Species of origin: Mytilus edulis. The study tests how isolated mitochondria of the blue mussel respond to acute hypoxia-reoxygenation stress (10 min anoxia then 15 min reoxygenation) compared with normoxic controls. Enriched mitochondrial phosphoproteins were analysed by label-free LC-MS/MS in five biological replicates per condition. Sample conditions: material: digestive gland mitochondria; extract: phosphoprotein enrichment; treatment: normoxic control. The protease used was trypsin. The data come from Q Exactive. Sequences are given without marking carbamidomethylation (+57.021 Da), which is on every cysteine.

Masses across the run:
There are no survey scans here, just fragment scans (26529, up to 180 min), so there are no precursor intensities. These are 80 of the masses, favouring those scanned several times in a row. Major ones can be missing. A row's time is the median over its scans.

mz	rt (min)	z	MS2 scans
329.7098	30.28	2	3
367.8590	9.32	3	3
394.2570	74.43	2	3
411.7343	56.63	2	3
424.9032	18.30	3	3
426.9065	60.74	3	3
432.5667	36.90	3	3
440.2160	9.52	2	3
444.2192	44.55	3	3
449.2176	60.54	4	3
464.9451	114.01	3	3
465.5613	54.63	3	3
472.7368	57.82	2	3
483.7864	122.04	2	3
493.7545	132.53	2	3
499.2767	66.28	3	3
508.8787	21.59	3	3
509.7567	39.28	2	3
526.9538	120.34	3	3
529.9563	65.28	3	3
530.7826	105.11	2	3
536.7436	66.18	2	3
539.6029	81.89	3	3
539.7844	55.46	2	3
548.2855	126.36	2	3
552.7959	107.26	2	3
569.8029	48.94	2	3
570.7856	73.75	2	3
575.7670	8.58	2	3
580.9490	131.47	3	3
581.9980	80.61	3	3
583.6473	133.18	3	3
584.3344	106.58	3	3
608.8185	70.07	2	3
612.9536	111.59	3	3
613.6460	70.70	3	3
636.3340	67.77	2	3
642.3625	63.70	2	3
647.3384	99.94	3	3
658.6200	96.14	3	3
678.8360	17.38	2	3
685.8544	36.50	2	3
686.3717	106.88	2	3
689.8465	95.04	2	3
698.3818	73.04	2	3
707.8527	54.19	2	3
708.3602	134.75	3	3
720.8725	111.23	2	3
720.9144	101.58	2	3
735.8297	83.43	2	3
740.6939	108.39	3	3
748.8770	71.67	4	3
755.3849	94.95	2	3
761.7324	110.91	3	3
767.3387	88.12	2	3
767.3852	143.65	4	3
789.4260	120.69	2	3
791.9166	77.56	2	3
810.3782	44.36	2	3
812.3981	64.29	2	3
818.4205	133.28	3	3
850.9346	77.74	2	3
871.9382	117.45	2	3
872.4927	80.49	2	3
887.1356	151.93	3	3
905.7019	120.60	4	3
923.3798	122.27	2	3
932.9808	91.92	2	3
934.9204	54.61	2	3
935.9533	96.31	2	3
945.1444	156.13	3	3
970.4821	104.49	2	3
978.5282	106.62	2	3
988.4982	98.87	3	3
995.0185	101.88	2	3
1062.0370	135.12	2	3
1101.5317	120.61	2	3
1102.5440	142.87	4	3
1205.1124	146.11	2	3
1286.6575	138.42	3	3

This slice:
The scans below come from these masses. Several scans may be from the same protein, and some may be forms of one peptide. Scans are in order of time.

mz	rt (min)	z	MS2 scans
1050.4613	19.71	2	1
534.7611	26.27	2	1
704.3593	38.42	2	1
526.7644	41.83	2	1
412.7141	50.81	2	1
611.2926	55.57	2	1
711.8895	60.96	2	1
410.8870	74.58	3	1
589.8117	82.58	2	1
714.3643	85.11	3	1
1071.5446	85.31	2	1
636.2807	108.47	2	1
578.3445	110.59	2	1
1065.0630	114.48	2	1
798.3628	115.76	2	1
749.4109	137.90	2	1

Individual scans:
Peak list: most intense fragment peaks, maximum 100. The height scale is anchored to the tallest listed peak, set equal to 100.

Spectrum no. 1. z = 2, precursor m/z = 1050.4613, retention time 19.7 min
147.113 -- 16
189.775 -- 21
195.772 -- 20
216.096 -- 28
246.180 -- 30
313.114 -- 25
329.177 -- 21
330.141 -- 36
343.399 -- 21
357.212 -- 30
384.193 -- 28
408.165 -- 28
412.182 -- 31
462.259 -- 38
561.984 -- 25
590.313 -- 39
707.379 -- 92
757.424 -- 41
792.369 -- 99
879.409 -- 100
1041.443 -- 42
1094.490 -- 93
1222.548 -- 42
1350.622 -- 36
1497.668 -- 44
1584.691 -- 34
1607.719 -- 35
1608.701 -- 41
Shortlist: {"QSNVSSM(+15.99)QQNTSSDQSEVK": 0.99}
Protein: LHFPL (MEDL_30136, A0A8S3SBE7)
Fragment matches: 147.11 y1; 216.10 b2; 246.18 y2; 313.11 b3-NH3; 330.14 b3; 357.21 y3-H2O; 412.18 b4-NH3; 462.26 y4; 590.31 y5; 792.37 y7; 879.41 y8; 1041.44 prec-H2O 2+; 1094.49 y10; 1222.55 y11; 1350.62 y12; 1497.67 y13; 1584.69 y14; 1607.72 y15-CH4SO

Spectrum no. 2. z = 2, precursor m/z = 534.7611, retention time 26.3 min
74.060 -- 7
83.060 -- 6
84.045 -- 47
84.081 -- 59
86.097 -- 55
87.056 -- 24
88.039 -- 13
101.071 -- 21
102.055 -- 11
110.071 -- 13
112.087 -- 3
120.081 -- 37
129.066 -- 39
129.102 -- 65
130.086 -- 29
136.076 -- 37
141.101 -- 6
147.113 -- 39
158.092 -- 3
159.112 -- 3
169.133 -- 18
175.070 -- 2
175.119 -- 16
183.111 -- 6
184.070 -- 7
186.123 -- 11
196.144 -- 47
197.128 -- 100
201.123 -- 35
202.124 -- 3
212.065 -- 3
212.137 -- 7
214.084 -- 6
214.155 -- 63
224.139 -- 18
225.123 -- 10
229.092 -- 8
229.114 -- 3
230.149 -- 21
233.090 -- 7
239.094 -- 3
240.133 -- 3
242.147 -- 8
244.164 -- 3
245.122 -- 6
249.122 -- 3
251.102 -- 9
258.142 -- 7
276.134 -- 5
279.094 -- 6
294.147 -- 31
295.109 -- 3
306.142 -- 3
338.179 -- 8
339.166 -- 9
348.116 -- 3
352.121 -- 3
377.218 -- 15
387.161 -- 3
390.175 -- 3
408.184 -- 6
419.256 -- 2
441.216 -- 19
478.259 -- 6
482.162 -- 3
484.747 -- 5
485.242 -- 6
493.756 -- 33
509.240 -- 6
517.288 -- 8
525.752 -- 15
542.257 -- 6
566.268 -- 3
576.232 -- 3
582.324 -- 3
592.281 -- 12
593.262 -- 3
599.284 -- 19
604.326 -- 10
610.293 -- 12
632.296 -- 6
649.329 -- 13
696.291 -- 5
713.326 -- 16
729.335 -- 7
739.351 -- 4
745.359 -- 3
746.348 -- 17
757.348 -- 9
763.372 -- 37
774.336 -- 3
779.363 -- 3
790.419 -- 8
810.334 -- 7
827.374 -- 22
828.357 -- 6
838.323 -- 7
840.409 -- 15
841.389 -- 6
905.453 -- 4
Shortlist: {"QINNGTFM(+15.99)K": 0.99}
Protein: Large ribosomal subunit protein uL30 (MEDL_51395, A0A8S3TYC4)
Fragment matches: 74.06 immonium T; 84.05 immonium Q-NH3; 84.08 immonium K-NH3; 86.10 immonium L/I; 87.06 immonium N; 101.07 a1; 120.08 immonium F; 129.10 y1-H2O; 130.09 y1-NH3; 147.11 y1; 214.16 a2; 224.14 b2-H2O; 225.12 b2-NH3; 230.15 y2-CH4SO; 242.15 b2; 294.15 y2; 306.14 internal GTF; 338.18 b3-H2O; 339.17 b3-NH3; 377.22 y3-CH4SO; 387.16 internal NNGT; 441.22 y3; 509.24 b5-H2O; 525.75 prec-H2O 2+; 542.26 y4; 599.28 y5; 610.29 b6-H2O; 649.33 y6-CH4SO; 713.33 y6; 763.37 y7-CH4SO; 810.33 y7-NH3; 827.37 y7

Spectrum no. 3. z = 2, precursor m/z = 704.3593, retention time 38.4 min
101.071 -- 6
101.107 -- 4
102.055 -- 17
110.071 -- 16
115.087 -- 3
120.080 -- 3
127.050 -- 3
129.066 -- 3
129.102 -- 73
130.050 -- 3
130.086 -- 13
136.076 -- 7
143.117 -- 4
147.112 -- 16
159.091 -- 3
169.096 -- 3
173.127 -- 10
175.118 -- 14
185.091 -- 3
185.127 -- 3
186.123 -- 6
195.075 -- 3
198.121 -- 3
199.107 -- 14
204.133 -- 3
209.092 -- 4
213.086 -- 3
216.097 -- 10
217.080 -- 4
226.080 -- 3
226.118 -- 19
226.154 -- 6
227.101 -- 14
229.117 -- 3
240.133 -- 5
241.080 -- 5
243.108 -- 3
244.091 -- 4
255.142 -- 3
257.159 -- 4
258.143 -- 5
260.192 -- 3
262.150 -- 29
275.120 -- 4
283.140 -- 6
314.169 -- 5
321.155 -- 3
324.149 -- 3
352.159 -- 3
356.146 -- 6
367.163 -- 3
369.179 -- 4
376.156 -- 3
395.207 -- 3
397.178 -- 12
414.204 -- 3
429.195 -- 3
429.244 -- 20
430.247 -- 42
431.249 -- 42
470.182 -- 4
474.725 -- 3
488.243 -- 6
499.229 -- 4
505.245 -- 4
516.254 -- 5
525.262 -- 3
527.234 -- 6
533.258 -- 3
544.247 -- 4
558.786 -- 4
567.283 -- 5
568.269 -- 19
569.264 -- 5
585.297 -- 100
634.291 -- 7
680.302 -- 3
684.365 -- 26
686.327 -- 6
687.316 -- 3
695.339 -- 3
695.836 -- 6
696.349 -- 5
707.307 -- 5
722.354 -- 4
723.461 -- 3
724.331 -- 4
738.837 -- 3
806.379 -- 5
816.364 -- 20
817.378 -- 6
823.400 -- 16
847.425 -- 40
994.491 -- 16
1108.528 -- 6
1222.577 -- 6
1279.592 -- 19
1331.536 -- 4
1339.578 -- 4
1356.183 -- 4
Shortlist: {"KGNNFYVPPESR": 0.90}
Protein: Large ribosomal subunit protein uL30 (MEDL_51395, A0A8S3TYC4)
Fragment matches: 101.11 a1; 102.06 immonium E; 120.08 immonium F; 136.08 immonium Y; 169.10 b2-NH3; 175.12 y1; 186.12 b2; 199.11 internal PE-CO; 209.09 internal PE-H2O; 217.08 internal ES; 227.10 internal PE; 262.15 y2; 283.14 b3-NH3; 376.16 internal NNF; 397.18 b4-NH3; 414.20 b4; 488.24 y4; 544.25 b5-NH3; 567.28 y5-H2O; 568.27 y5-NH3; 585.30 y5; 684.37 y6; 695.34 prec-H2O 2+; 695.84 prec-NH3 2+; 707.31 b6-NH3; 724.33 b6; 806.38 b7-NH3; 823.40 b7; 847.43 y7; 994.49 y8; 1108.53 y9; 1222.58 y10; 1279.59 y11

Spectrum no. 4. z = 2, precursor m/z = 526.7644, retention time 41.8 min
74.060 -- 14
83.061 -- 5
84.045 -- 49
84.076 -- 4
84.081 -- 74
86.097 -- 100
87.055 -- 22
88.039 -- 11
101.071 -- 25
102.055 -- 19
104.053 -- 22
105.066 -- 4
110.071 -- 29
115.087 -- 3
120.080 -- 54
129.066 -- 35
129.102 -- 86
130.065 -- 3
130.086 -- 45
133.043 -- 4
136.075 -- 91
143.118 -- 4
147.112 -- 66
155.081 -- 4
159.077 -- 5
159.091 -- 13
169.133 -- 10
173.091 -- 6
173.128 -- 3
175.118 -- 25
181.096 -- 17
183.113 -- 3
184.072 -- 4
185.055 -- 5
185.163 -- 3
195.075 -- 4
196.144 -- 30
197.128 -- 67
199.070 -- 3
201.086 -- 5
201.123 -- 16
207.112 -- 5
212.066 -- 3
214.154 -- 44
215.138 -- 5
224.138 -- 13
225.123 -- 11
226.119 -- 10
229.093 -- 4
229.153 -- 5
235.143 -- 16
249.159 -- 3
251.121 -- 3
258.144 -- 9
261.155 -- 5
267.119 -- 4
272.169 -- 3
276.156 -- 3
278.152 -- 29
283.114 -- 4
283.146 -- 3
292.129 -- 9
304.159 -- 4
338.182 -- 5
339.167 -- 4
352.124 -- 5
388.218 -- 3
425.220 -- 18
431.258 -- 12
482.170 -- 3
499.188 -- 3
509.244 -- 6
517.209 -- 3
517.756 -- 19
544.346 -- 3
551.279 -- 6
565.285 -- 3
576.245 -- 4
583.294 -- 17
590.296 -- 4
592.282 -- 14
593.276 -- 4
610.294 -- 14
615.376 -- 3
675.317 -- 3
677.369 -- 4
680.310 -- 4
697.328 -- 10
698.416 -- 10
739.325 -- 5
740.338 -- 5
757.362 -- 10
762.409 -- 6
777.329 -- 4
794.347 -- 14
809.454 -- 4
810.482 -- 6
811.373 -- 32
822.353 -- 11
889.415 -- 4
Against scan 2, the neutral mass is about 15.99 Da lighter. Shared peaks include scan 2's y1. Moved by the same mass: scan 2's y2 to 278.15, y3 to 425.22, y5 to 583.29, y6 to 697.33, y7 to 811.37.
Shortlist: {"QINNGTFMK": 0.99}
Protein: Large ribosomal subunit protein uL30 (MEDL_51395, A0A8S3TYC4)
Fragment matches: 74.06 immonium T; 84.05 immonium Q-NH3; 84.08 immonium K-NH3; 86.10 immonium L/I; 87.06 immonium N; 101.07 a1; 104.05 immonium M; 120.08 immonium F; 129.10 y1-H2O; 130.09 y1-NH3; 147.11 y1; 214.15 a2; 224.14 b2-H2O; 225.12 b2-NH3; 278.15 y2; 283.15 y5-H2O 2+; 338.18 b3-H2O; 339.17 b3-NH3; 425.22 y3; 509.24 b5-H2O; 517.76 prec-H2O 2+; 583.29 y5; 610.29 b6-H2O; 680.31 y6-NH3; 697.33 y6; 757.36 b7-H2O; 794.35 y7-NH3; 811.37 y7

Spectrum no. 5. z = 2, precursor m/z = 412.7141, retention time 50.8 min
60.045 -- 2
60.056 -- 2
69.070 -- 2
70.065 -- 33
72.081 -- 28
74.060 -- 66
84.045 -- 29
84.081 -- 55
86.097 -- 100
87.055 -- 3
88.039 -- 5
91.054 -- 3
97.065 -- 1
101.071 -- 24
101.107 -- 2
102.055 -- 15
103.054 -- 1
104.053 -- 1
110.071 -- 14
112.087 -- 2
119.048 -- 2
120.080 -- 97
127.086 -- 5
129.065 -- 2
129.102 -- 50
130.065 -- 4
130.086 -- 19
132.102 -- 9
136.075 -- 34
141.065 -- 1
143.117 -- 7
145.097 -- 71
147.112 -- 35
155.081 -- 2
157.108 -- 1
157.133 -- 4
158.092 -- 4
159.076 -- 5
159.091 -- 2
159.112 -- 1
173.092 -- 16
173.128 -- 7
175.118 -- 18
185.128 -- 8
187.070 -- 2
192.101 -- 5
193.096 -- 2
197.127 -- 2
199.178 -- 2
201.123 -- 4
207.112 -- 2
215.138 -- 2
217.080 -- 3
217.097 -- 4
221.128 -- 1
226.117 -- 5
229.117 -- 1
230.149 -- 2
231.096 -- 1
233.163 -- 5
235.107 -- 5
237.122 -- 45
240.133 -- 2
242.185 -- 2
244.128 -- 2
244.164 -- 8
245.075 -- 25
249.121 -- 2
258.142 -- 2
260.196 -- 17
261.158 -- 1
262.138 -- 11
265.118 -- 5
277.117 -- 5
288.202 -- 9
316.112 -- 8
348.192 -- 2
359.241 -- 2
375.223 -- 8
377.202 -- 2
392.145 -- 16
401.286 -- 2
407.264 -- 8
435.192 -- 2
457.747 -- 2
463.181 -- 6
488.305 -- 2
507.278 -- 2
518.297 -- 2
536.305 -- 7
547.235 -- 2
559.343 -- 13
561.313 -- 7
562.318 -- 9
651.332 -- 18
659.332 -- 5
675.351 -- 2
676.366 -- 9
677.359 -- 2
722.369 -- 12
Shortlist: {"TADEFLK selected as M+1": 0.99}
Protein: Carboxylic ester hydrolase (MEDL_38489, A0A8S3SUS3)
Fragment matches: 74.06 a1; 84.05 immonium E-H2O; 84.08 immonium K-NH3; 86.10 immonium L/I; 88.04 immonium D; 101.11 immonium K; 102.06 immonium E; 120.08 immonium F; 129.10 y1-H2O; 130.09 y1-NH3; 145.10 a2; 147.11 y1; 155.08 b2-H2O; 159.08 internal AD-CO; 173.09 b2; 187.07 internal AD; 217.08 internal DE-CO; 233.16 internal FL-CO; 242.19 y2-H2O; 245.08 internal DE; 249.12 internal EF-CO; 260.20 y2; 261.16 internal FL; 277.12 internal EF; 316.11 internal ADE; 392.15 internal DEF; 407.26 y3; 463.18 internal ADEF; 518.30 y4-H2O; 536.31 y4; 651.33 y5; 722.37 y6

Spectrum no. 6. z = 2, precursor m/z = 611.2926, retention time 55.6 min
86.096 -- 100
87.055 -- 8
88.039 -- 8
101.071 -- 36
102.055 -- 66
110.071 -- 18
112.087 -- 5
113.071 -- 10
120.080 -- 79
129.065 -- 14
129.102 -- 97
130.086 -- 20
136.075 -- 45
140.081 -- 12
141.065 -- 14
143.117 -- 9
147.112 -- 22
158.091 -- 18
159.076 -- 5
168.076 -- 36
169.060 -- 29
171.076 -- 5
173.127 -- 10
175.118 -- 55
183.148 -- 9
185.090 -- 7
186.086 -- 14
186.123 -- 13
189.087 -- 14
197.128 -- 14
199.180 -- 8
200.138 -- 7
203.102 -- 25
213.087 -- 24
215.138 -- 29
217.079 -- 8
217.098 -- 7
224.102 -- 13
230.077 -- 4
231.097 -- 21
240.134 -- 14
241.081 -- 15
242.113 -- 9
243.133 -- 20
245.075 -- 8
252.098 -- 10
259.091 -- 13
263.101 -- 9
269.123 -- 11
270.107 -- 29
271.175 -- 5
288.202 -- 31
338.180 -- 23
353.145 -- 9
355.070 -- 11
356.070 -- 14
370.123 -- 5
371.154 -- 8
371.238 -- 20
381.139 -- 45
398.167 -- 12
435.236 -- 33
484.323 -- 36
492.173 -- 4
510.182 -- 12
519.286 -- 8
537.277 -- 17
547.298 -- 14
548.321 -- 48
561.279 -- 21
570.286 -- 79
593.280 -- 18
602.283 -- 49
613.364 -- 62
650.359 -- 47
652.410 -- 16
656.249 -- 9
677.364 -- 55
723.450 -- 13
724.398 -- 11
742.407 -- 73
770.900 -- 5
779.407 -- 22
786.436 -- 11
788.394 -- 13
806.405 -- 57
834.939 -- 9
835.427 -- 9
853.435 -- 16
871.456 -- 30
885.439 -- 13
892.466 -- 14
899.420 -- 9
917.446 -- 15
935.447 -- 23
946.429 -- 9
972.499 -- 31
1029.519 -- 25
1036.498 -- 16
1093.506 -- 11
Shortlist: {"QGTEEELM(+15.99)LR": 0.99}
Protein: Armadillo repeat-containing domain-containing protein (MEDL_34993, A0A8S3SIK3)
Fragment matches: 86.10 immonium L/I; 101.07 a1; 102.06 immonium E; 112.09 immonium R-NH3; 158.09 a2; 168.08 b2-H2O; 169.06 b2-NH3; 175.12 y1; 186.09 b2; 269.12 b3-H2O; 270.11 b3-NH3; 271.18 y2-NH3; 288.20 y2; 371.24 y3-CH4SO; 398.17 b4-H2O; 435.24 y3; 484.32 y4-CH4SO; 548.32 y4; 602.28 prec-H2O 2+; 613.36 y5-CH4SO; 656.25 b6-H2O; 677.36 y5; 742.41 y6-CH4SO; 788.39 y6-H2O; 806.41 y6; 917.45 y7-H2O; 935.45 y7; 972.50 y8-CH4SO; 1029.52 y9-CH4SO; 1036.50 y8; 1093.51 y9

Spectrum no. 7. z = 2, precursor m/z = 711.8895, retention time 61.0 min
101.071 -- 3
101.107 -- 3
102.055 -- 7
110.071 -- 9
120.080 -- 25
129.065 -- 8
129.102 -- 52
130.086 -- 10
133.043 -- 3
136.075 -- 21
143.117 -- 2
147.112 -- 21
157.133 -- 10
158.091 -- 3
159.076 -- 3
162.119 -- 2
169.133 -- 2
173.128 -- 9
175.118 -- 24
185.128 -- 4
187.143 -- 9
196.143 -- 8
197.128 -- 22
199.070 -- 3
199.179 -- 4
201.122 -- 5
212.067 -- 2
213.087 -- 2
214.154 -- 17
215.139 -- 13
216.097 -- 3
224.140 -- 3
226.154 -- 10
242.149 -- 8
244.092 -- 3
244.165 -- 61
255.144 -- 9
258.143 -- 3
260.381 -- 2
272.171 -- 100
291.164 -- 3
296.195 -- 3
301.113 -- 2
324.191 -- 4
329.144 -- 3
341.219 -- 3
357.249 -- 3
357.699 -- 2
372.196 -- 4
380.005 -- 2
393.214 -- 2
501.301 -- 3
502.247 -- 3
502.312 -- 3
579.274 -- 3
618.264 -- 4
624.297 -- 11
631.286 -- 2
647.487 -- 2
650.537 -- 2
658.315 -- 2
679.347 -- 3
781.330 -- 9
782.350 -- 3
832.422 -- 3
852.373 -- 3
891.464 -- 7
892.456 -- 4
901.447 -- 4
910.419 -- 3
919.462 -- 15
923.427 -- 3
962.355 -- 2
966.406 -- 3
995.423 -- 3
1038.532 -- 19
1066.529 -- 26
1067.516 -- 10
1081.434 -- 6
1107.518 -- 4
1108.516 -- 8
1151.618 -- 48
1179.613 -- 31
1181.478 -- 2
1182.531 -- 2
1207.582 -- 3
Shortlist: {"SQRPVTYSFLPK": 0.99}
Protein: COX assembly mitochondrial protein (MEDL_696, A0A8S3PNI6)
Fragment matches: 101.07 immonium Q; 101.11 immonium K; 120.08 immonium F; 129.10 y1-H2O; 130.09 y1-NH3; 136.08 immonium Y; 147.11 y1; 199.07 b2-NH3; 216.10 b2; 226.15 y2-H2O; 244.17 y2; 357.25 y3; 372.20 b3; 832.42 b7; 891.46 a8; 901.45 b8-H2O; 919.46 b8; 1038.53 a9; 1066.53 b9; 1151.62 a10; 1179.61 b10

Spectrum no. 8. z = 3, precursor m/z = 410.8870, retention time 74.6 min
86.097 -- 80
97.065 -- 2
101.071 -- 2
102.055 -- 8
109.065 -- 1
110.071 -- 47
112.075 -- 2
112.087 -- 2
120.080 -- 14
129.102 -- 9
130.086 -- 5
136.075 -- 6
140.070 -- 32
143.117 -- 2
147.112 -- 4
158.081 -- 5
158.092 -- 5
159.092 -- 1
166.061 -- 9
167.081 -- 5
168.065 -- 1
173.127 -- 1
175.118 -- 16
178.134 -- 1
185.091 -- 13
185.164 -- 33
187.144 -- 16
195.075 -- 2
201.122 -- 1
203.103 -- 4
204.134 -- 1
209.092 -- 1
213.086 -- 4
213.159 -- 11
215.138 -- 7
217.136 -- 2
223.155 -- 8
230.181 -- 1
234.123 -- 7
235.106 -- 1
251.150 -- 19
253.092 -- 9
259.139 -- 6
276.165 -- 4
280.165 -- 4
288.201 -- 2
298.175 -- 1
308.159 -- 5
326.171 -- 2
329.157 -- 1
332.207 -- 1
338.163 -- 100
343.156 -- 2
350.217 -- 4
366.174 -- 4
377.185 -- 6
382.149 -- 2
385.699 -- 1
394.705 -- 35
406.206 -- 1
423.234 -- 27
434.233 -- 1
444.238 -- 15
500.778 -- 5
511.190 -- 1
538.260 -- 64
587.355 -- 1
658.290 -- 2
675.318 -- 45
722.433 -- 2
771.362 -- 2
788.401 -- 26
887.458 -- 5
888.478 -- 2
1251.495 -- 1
Shortlist: {"ETLVLHDFTR": 0.99}
Protein: Integral membrane protein 2 (MEDL_37052, A0A8S3SZS2)
Fragment matches: 86.10 immonium L/I; 102.06 a1; 110.07 immonium H; 112.09 immonium R-NH3; 120.08 immonium F; 158.09 y1-NH3; 175.12 y1; 185.16 internal LV-CO; 187.14 internal TL-CO; 203.10 a2; 213.09 b2-H2O; 213.16 internal LV; 215.14 internal TL; 223.16 internal LH-CO; 251.15 internal LH; 253.09 internal HD; 259.14 y2-NH3; 276.17 y2; 326.17 b3-H2O; 329.16 y5-H2O 2+; 338.16 y5 2+; 350.22 internal VLH; 366.17 internal LHD; 385.70 y6-H2O 2+; 394.71 y6 2+; 406.21 y3-NH3; 423.23 y3; 444.24 y7 2+; 500.78 y8 2+; 538.26 y4; 658.29 y5-NH3; 675.32 y5; 788.40 y6

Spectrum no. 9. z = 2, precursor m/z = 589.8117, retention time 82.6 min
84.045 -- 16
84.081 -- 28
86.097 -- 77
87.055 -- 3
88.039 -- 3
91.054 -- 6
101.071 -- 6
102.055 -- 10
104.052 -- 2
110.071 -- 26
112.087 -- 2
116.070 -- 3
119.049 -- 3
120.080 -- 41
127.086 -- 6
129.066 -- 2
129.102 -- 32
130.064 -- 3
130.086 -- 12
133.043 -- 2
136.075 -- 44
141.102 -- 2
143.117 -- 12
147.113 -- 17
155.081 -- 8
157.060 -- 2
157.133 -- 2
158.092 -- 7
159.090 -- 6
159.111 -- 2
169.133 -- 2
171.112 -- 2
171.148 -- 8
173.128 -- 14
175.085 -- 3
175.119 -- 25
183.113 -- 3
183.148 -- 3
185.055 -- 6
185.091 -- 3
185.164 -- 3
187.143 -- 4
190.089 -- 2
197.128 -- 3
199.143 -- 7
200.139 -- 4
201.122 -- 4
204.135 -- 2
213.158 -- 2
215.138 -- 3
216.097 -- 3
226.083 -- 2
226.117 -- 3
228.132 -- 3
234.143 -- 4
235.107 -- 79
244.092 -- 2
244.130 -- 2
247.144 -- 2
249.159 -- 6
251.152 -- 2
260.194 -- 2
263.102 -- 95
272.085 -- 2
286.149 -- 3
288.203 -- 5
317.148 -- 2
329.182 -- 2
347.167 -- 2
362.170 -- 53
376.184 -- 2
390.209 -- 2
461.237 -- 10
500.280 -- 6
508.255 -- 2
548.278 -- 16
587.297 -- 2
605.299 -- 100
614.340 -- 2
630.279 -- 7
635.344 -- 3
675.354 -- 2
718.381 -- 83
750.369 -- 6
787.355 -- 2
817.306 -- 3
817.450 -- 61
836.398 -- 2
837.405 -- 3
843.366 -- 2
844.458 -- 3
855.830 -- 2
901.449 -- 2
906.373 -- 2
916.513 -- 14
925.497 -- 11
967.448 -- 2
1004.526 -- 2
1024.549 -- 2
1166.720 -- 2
Shortlist: {"DFVVLGGTSQR": 0.99}
Protein: DAO (MEDL_65537, A0A8S3V8F7)
Fragment matches: 84.05 immonium Q-NH3; 86.10 immonium L/I; 88.04 a1; 101.07 immonium Q; 112.09 immonium R-NH3; 120.08 immonium F; 143.12 internal LG-CO; 158.09 y1-NH3; 171.11 internal LG; 171.15 internal VV-CO; 175.12 y1; 185.16 internal VL-CO; 199.14 internal VV; 213.16 internal VL; 216.10 internal SQ; 228.13 internal LGG; 235.11 a2; 247.14 internal FV; 263.10 b2; 286.15 y2-NH3; 329.18 internal LGGT; 362.17 b3; 390.21 y3; 461.24 b4; 548.28 y5; 605.30 y6; 718.38 y7; 817.45 y8; 916.51 y9

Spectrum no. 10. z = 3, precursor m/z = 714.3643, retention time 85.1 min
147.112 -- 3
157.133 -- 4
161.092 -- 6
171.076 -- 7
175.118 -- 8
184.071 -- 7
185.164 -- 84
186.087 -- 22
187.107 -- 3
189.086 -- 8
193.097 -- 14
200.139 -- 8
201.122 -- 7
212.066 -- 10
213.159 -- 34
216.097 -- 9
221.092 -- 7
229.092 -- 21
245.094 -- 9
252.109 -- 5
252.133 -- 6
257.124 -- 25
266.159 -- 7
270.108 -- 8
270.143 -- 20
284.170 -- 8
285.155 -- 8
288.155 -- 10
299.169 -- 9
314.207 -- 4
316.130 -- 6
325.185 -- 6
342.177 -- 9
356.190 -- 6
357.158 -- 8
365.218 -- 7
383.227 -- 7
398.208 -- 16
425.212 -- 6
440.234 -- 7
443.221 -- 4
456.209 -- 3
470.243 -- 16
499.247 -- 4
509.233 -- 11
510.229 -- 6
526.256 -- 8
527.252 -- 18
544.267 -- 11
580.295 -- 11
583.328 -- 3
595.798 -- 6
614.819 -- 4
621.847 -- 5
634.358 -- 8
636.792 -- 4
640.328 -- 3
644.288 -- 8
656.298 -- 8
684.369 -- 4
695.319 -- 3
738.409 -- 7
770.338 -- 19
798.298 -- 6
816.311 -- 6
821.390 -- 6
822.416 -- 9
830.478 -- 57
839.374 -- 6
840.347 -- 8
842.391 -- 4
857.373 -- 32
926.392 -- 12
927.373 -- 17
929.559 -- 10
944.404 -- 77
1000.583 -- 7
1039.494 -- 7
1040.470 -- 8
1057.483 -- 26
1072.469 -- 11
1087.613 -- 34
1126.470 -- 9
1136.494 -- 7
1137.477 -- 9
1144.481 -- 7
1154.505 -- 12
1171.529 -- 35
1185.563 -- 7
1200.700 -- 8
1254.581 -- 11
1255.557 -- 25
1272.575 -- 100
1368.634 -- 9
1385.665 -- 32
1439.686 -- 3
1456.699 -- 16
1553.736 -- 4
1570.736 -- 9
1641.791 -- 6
Shortlist: {"LVTSVANAITNLSSNEENHK": 0.99}
Protein: Armadillo repeat-containing domain-containing protein (MEDL_34993, A0A8S3SIK3)
Fragment matches: 147.11 y1; 161.09 internal TS-CO; 171.08 internal TS-H2O; 185.16 a2; 186.09 internal AN; 187.11 internal SV; 189.09 internal TS; 201.12 internal VT; 213.16 b2; 216.10 internal TN; 252.11 internal NH; 257.12 internal ANA; 266.16 y2-H2O; 270.14 internal VTS-H2O; 284.17 y2; 285.16 internal VAN; 288.16 internal VTS; 299.17 internal NAI; 314.21 b3; 356.19 internal VANA; 383.23 b4-H2O; 398.21 y3; 510.23 y4-NH3; 527.25 y4; 636.79 y11 2+; 656.30 y5; 738.41 b8-H2O; 770.34 y6; 821.39 y15 2+; 840.35 y7-NH3; 857.37 y7; 926.39 y8-H2O; 927.37 y8-NH3; 944.40 y8; 1040.47 y9-NH3; 1057.48 y9; 1154.51 y10-NH3; 1171.53 y10; 1254.58 y11-H2O; 1255.56 y11-NH3; 1272.58 y11; 1368.63 y12-NH3; 1385.67 y12; 1439.69 y13-NH3; 1456.70 y13; 1570.74 y14; 1641.79 y15

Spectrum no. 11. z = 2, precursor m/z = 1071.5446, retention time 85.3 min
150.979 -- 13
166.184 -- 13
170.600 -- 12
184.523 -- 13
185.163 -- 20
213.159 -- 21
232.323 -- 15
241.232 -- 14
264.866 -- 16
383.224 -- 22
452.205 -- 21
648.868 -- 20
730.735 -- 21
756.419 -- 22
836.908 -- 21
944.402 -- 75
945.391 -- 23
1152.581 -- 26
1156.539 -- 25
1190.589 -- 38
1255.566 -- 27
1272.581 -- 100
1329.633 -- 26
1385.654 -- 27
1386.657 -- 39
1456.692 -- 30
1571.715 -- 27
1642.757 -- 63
Shortlist: {"LVTSVANAITNLSSNEENHK selected as M+1": 0.55, "LVTSVAN(+0.98)AITNLSSNEENHK": 0.35}
Protein: Armadillo repeat-containing domain-containing protein (MEDL_34993, A0A8S3SIK3)
Fragment matches for the leading candidate: 185.16 a2; 213.16 b2; 383.22 b4-H2O; 756.42 b8; 944.40 y8; 1272.58 y11; 1385.65 y12; 1386.66 y12 isotope; 1456.69 y13

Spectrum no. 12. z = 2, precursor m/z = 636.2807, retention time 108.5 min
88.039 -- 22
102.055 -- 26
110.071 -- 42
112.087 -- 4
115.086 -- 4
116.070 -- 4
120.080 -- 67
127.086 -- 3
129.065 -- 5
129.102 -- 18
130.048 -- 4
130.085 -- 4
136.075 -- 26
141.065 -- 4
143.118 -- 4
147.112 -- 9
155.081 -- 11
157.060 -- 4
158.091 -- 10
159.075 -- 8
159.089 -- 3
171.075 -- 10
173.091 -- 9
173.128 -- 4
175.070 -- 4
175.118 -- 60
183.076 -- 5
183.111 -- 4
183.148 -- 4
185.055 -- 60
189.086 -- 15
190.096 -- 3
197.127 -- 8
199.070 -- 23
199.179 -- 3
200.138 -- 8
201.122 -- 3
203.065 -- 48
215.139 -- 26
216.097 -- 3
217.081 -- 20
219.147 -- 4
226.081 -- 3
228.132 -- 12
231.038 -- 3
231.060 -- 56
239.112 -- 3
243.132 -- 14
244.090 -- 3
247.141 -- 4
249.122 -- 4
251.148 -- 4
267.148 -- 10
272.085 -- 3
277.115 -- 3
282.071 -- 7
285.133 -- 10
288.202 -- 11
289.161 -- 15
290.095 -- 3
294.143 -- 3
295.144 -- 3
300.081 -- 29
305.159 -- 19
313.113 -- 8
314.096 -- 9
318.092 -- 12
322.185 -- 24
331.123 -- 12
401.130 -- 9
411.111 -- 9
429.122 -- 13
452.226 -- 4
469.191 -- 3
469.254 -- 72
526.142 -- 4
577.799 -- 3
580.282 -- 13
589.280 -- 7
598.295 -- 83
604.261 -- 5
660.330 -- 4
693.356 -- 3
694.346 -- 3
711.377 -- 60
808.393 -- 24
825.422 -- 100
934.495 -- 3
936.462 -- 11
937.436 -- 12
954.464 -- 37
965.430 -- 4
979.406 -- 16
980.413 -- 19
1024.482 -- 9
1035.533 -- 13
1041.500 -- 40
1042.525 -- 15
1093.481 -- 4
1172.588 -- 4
Shortlist: {"DDSENLEFFR": 0.99}
Protein: Armadillo repeat-containing domain-containing protein (MEDL_34993, A0A8S3SIK3)
Fragment matches: 88.04 a1; 102.06 immonium E; 112.09 immonium R-NH3; 120.08 immonium F; 158.09 y1-NH3; 175.12 y1; 189.09 internal SE-CO; 199.07 internal SE-H2O; 200.14 internal NL-CO; 203.07 a2; 215.14 internal LE-CO; 216.10 internal EN-CO; 217.08 internal SE; 226.08 internal EN-H2O; 228.13 internal NL; 231.06 b2; 243.13 internal LE; 244.09 internal EN; 249.12 internal EF-CO; 267.15 internal FF-CO; 277.12 internal EF; 290.10 a3; 295.14 internal FF; 300.08 b3-H2O; 305.16 y2-NH3; 313.11 internal SEN-H2O; 318.09 b3; 322.19 y2; 331.12 internal SEN; 429.12 b4-H2O; 452.23 y3-NH3; 469.25 y3; 580.28 y4-H2O; 598.30 y4; 711.38 y5; 808.39 y6-NH3; 825.42 y6; 936.46 y7-H2O; 937.44 y7-NH3; 954.46 y7; 1041.50 y8

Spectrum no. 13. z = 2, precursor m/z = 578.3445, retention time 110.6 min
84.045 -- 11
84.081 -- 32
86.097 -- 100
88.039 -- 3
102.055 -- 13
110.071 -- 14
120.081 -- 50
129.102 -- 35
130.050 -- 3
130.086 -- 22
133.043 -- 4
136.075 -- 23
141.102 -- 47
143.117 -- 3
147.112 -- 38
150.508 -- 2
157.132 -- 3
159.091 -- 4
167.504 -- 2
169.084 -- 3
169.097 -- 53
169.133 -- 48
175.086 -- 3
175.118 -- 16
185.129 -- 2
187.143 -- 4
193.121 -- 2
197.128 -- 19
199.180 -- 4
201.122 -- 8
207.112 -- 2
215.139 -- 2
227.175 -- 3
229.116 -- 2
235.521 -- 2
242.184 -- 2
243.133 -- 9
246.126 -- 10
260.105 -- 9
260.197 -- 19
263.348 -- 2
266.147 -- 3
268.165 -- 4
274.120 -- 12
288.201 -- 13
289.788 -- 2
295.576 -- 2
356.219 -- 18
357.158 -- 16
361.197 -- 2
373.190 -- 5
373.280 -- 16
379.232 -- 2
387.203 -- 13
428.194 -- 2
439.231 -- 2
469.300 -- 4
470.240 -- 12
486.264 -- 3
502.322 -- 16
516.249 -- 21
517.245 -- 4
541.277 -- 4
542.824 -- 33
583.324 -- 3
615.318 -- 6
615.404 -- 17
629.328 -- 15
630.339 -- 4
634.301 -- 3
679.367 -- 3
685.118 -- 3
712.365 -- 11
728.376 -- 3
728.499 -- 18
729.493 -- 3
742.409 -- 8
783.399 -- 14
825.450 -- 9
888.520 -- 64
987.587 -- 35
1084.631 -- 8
Shortlist: {"APVCLIELLK": 0.99}
Protein: Armadillo repeat-containing domain-containing protein (MEDL_34993, A0A8S3SIK3)
Fragment matches: 84.05 immonium E-H2O; 84.08 immonium K-NH3; 86.10 immonium L/I; 102.06 immonium E; 129.10 y1-H2O; 130.09 y1-NH3; 133.04 immonium C(cam); 141.10 a2; 147.11 y1; 169.10 b2; 169.13 internal PV-CO; 197.13 internal PV; 199.18 internal LI-CO; 215.14 internal IE-CO; 227.18 internal LI; 242.18 y2-H2O; 243.13 internal IE; 246.13 internal CL-CO; 260.11 internal VC; 260.20 y2; 268.17 b3; 274.12 internal CL; 356.22 internal LIE; 357.16 internal PVC; 373.19 internal VCL; 373.28 y3; 387.20 internal CLI; 428.19 b4; 469.30 internal LIEL; 470.24 internal PVCL; 502.32 y4; 516.25 internal CLIE; 541.28 b5; 542.82 y9 2+; 583.32 internal PVCLI; 615.40 y5; 712.37 internal PVCLIE; 728.50 y6; 783.40 b7; 888.52 y7; 987.59 y8; 1084.63 y9

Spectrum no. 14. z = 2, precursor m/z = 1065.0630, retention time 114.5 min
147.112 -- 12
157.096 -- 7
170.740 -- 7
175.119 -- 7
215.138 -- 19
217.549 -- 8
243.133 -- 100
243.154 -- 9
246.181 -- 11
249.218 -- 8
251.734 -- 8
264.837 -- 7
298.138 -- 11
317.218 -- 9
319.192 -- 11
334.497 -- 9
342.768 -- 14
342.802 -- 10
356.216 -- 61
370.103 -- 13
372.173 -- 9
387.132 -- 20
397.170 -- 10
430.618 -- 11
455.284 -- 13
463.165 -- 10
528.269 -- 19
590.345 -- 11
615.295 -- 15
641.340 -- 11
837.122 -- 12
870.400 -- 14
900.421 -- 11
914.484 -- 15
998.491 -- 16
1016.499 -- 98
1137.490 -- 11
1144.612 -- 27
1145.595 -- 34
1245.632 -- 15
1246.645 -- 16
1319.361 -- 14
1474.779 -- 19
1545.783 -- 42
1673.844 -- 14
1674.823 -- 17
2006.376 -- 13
Shortlist: unassigned
Part of the spectrum fits: LEIVEADLTKPESWEAAVK (2+, m/z 1064.56): 147.11 y1; 243.13 b2; 246.18 y2; 317.22 y3; 356.22 b3; 455.28 b4; 1016.50 y9; 1673.84 y15

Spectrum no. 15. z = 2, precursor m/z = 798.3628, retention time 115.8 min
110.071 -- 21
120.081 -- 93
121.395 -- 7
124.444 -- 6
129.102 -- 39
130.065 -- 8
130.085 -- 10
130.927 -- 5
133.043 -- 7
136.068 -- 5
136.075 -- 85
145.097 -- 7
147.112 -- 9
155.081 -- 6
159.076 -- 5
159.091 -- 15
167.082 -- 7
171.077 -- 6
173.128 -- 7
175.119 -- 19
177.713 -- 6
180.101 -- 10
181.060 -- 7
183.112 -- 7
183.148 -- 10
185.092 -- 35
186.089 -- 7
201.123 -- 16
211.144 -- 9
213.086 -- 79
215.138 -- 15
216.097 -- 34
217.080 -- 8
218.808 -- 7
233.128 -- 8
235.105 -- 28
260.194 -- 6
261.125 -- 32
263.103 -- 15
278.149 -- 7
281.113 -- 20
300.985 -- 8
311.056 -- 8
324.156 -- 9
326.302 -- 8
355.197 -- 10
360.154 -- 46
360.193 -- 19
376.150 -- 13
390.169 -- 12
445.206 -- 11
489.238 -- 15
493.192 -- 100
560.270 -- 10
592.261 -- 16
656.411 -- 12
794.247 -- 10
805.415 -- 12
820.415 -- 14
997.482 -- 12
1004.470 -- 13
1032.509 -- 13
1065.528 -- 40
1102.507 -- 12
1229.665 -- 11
Shortlist: {"LM(+15.99)EVAPSPYVPDFD": 0.75}
Protein: b(0,+)-type amino acid transporter 1 (MEDL_39191, A0A8S3SWY9), if the peptide is right
Fragment matches: 120.08 immonium F; 136.08 immonium Y; 233.13 a2; 261.13 b2; 263.10 y2-H2O; 281.11 y2; 355.20 internal VAPS; 360.15 internal PDF; 360.19 internal PYV; 376.15 internal M(+15.99)EV; 390.17 b3; 445.21 internal PSPY; 489.24 b4; 493.19 y4; 560.27 b5; 592.26 y5; 1004.47 b9

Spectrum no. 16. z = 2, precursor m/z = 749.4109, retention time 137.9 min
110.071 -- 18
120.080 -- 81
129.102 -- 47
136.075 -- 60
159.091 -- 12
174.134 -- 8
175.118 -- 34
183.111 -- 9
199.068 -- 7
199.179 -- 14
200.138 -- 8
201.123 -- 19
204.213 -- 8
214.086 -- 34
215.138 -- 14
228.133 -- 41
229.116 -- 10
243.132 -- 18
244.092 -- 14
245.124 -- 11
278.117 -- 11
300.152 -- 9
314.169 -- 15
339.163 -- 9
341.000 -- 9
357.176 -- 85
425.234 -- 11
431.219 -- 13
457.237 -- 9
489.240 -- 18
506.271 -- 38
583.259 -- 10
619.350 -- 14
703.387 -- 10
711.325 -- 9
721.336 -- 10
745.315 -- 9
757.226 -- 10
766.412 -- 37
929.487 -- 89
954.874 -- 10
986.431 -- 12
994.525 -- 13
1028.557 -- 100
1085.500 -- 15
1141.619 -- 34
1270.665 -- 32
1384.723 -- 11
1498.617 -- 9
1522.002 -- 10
Shortlist: {"INEIVYFLPFSR": 0.99}
Protein: ClpB (MEDL_13038, A0A8S3QNP4)
Fragment matches: 120.08 immonium F; 136.08 immonium Y; 175.12 y1; 200.14 a2; 215.14 internal EI-CO; 228.13 b2; 243.13 internal EI; 244.09 internal NE; 245.12 y2-NH3; 339.16 b3-H2O; 357.18 b3; 489.24 y4-NH3; 506.27 y4; 619.35 y5; 766.41 y6; 929.49 y7; 1028.56 y8; 1141.62 y9; 1270.67 y10; 1384.72 y11

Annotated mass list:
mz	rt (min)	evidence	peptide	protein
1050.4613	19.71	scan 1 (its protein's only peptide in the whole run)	QSNVSSM(+15.99)QQNTSSDQSEVK	LHFPL (A0A8S3SBE7) (rests on one peptide)
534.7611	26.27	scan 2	QINNGTFM(+15.99)K	Large ribosomal subunit protein uL30 (A0A8S3TYC4)
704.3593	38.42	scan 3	KGNNFYVPPESR	Large ribosomal subunit protein uL30 (A0A8S3TYC4)
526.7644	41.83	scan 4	QINNGTFMK	Large ribosomal subunit protein uL30 (A0A8S3TYC4)
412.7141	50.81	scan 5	TADEFLK selected as M+1	Carboxylic ester hydrolase (A0A8S3SUS3)
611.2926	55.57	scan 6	QGTEEELM(+15.99)LR	Armadillo repeat-containing domain-containing protein (A0A8S3SIK3)
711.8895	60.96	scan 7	SQRPVTYSFLPK	COX assembly mitochondrial protein (A0A8S3PNI6)
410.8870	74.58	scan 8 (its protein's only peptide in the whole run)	ETLVLHDFTR	Integral membrane protein 2 (A0A8S3SZS2) (rests on one peptide)
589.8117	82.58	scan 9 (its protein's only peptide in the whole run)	DFVVLGGTSQR	DAO (A0A8S3V8F7) (rests on one peptide)
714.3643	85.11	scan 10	LVTSVANAITNLSSNEENHK	Armadillo repeat-containing domain-containing protein (A0A8S3SIK3)
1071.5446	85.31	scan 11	LVTSVANAITNLSSNEENHK selected as M+1 (uncertain)	Armadillo repeat-containing domain-containing protein (A0A8S3SIK3)
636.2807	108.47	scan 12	DDSENLEFFR	Armadillo repeat-containing domain-containing protein (A0A8S3SIK3)
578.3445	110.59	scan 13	APVCLIELLK	Armadillo repeat-containing domain-containing protein (A0A8S3SIK3)
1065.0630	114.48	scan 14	unknown	-
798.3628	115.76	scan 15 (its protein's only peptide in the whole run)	LM(+15.99)EVAPSPYVPDFD (uncertain)	b(0,+)-type amino acid transporter 1 (A0A8S3SWY9), if the peptide is right (rests on one peptide)
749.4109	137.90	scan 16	INEIVYFLPFSR	ClpB (A0A8S3QNP4)

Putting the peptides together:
- Scans 2, 3 and 4: 2 peptides of Large ribosomal subunit protein uL30 (MEDL_51395, A0A8S3TYC4). These scans cover residues 72-83 and 111-119 of its 243 residues.
- Scans 6, 10, 11, 12 and 13: 4 peptides of Armadillo repeat-containing domain-containing protein (MEDL_34993, A0A8S3SIK3). These scans cover residues 99-108, 299-318 and 405-424 of its 498 residues.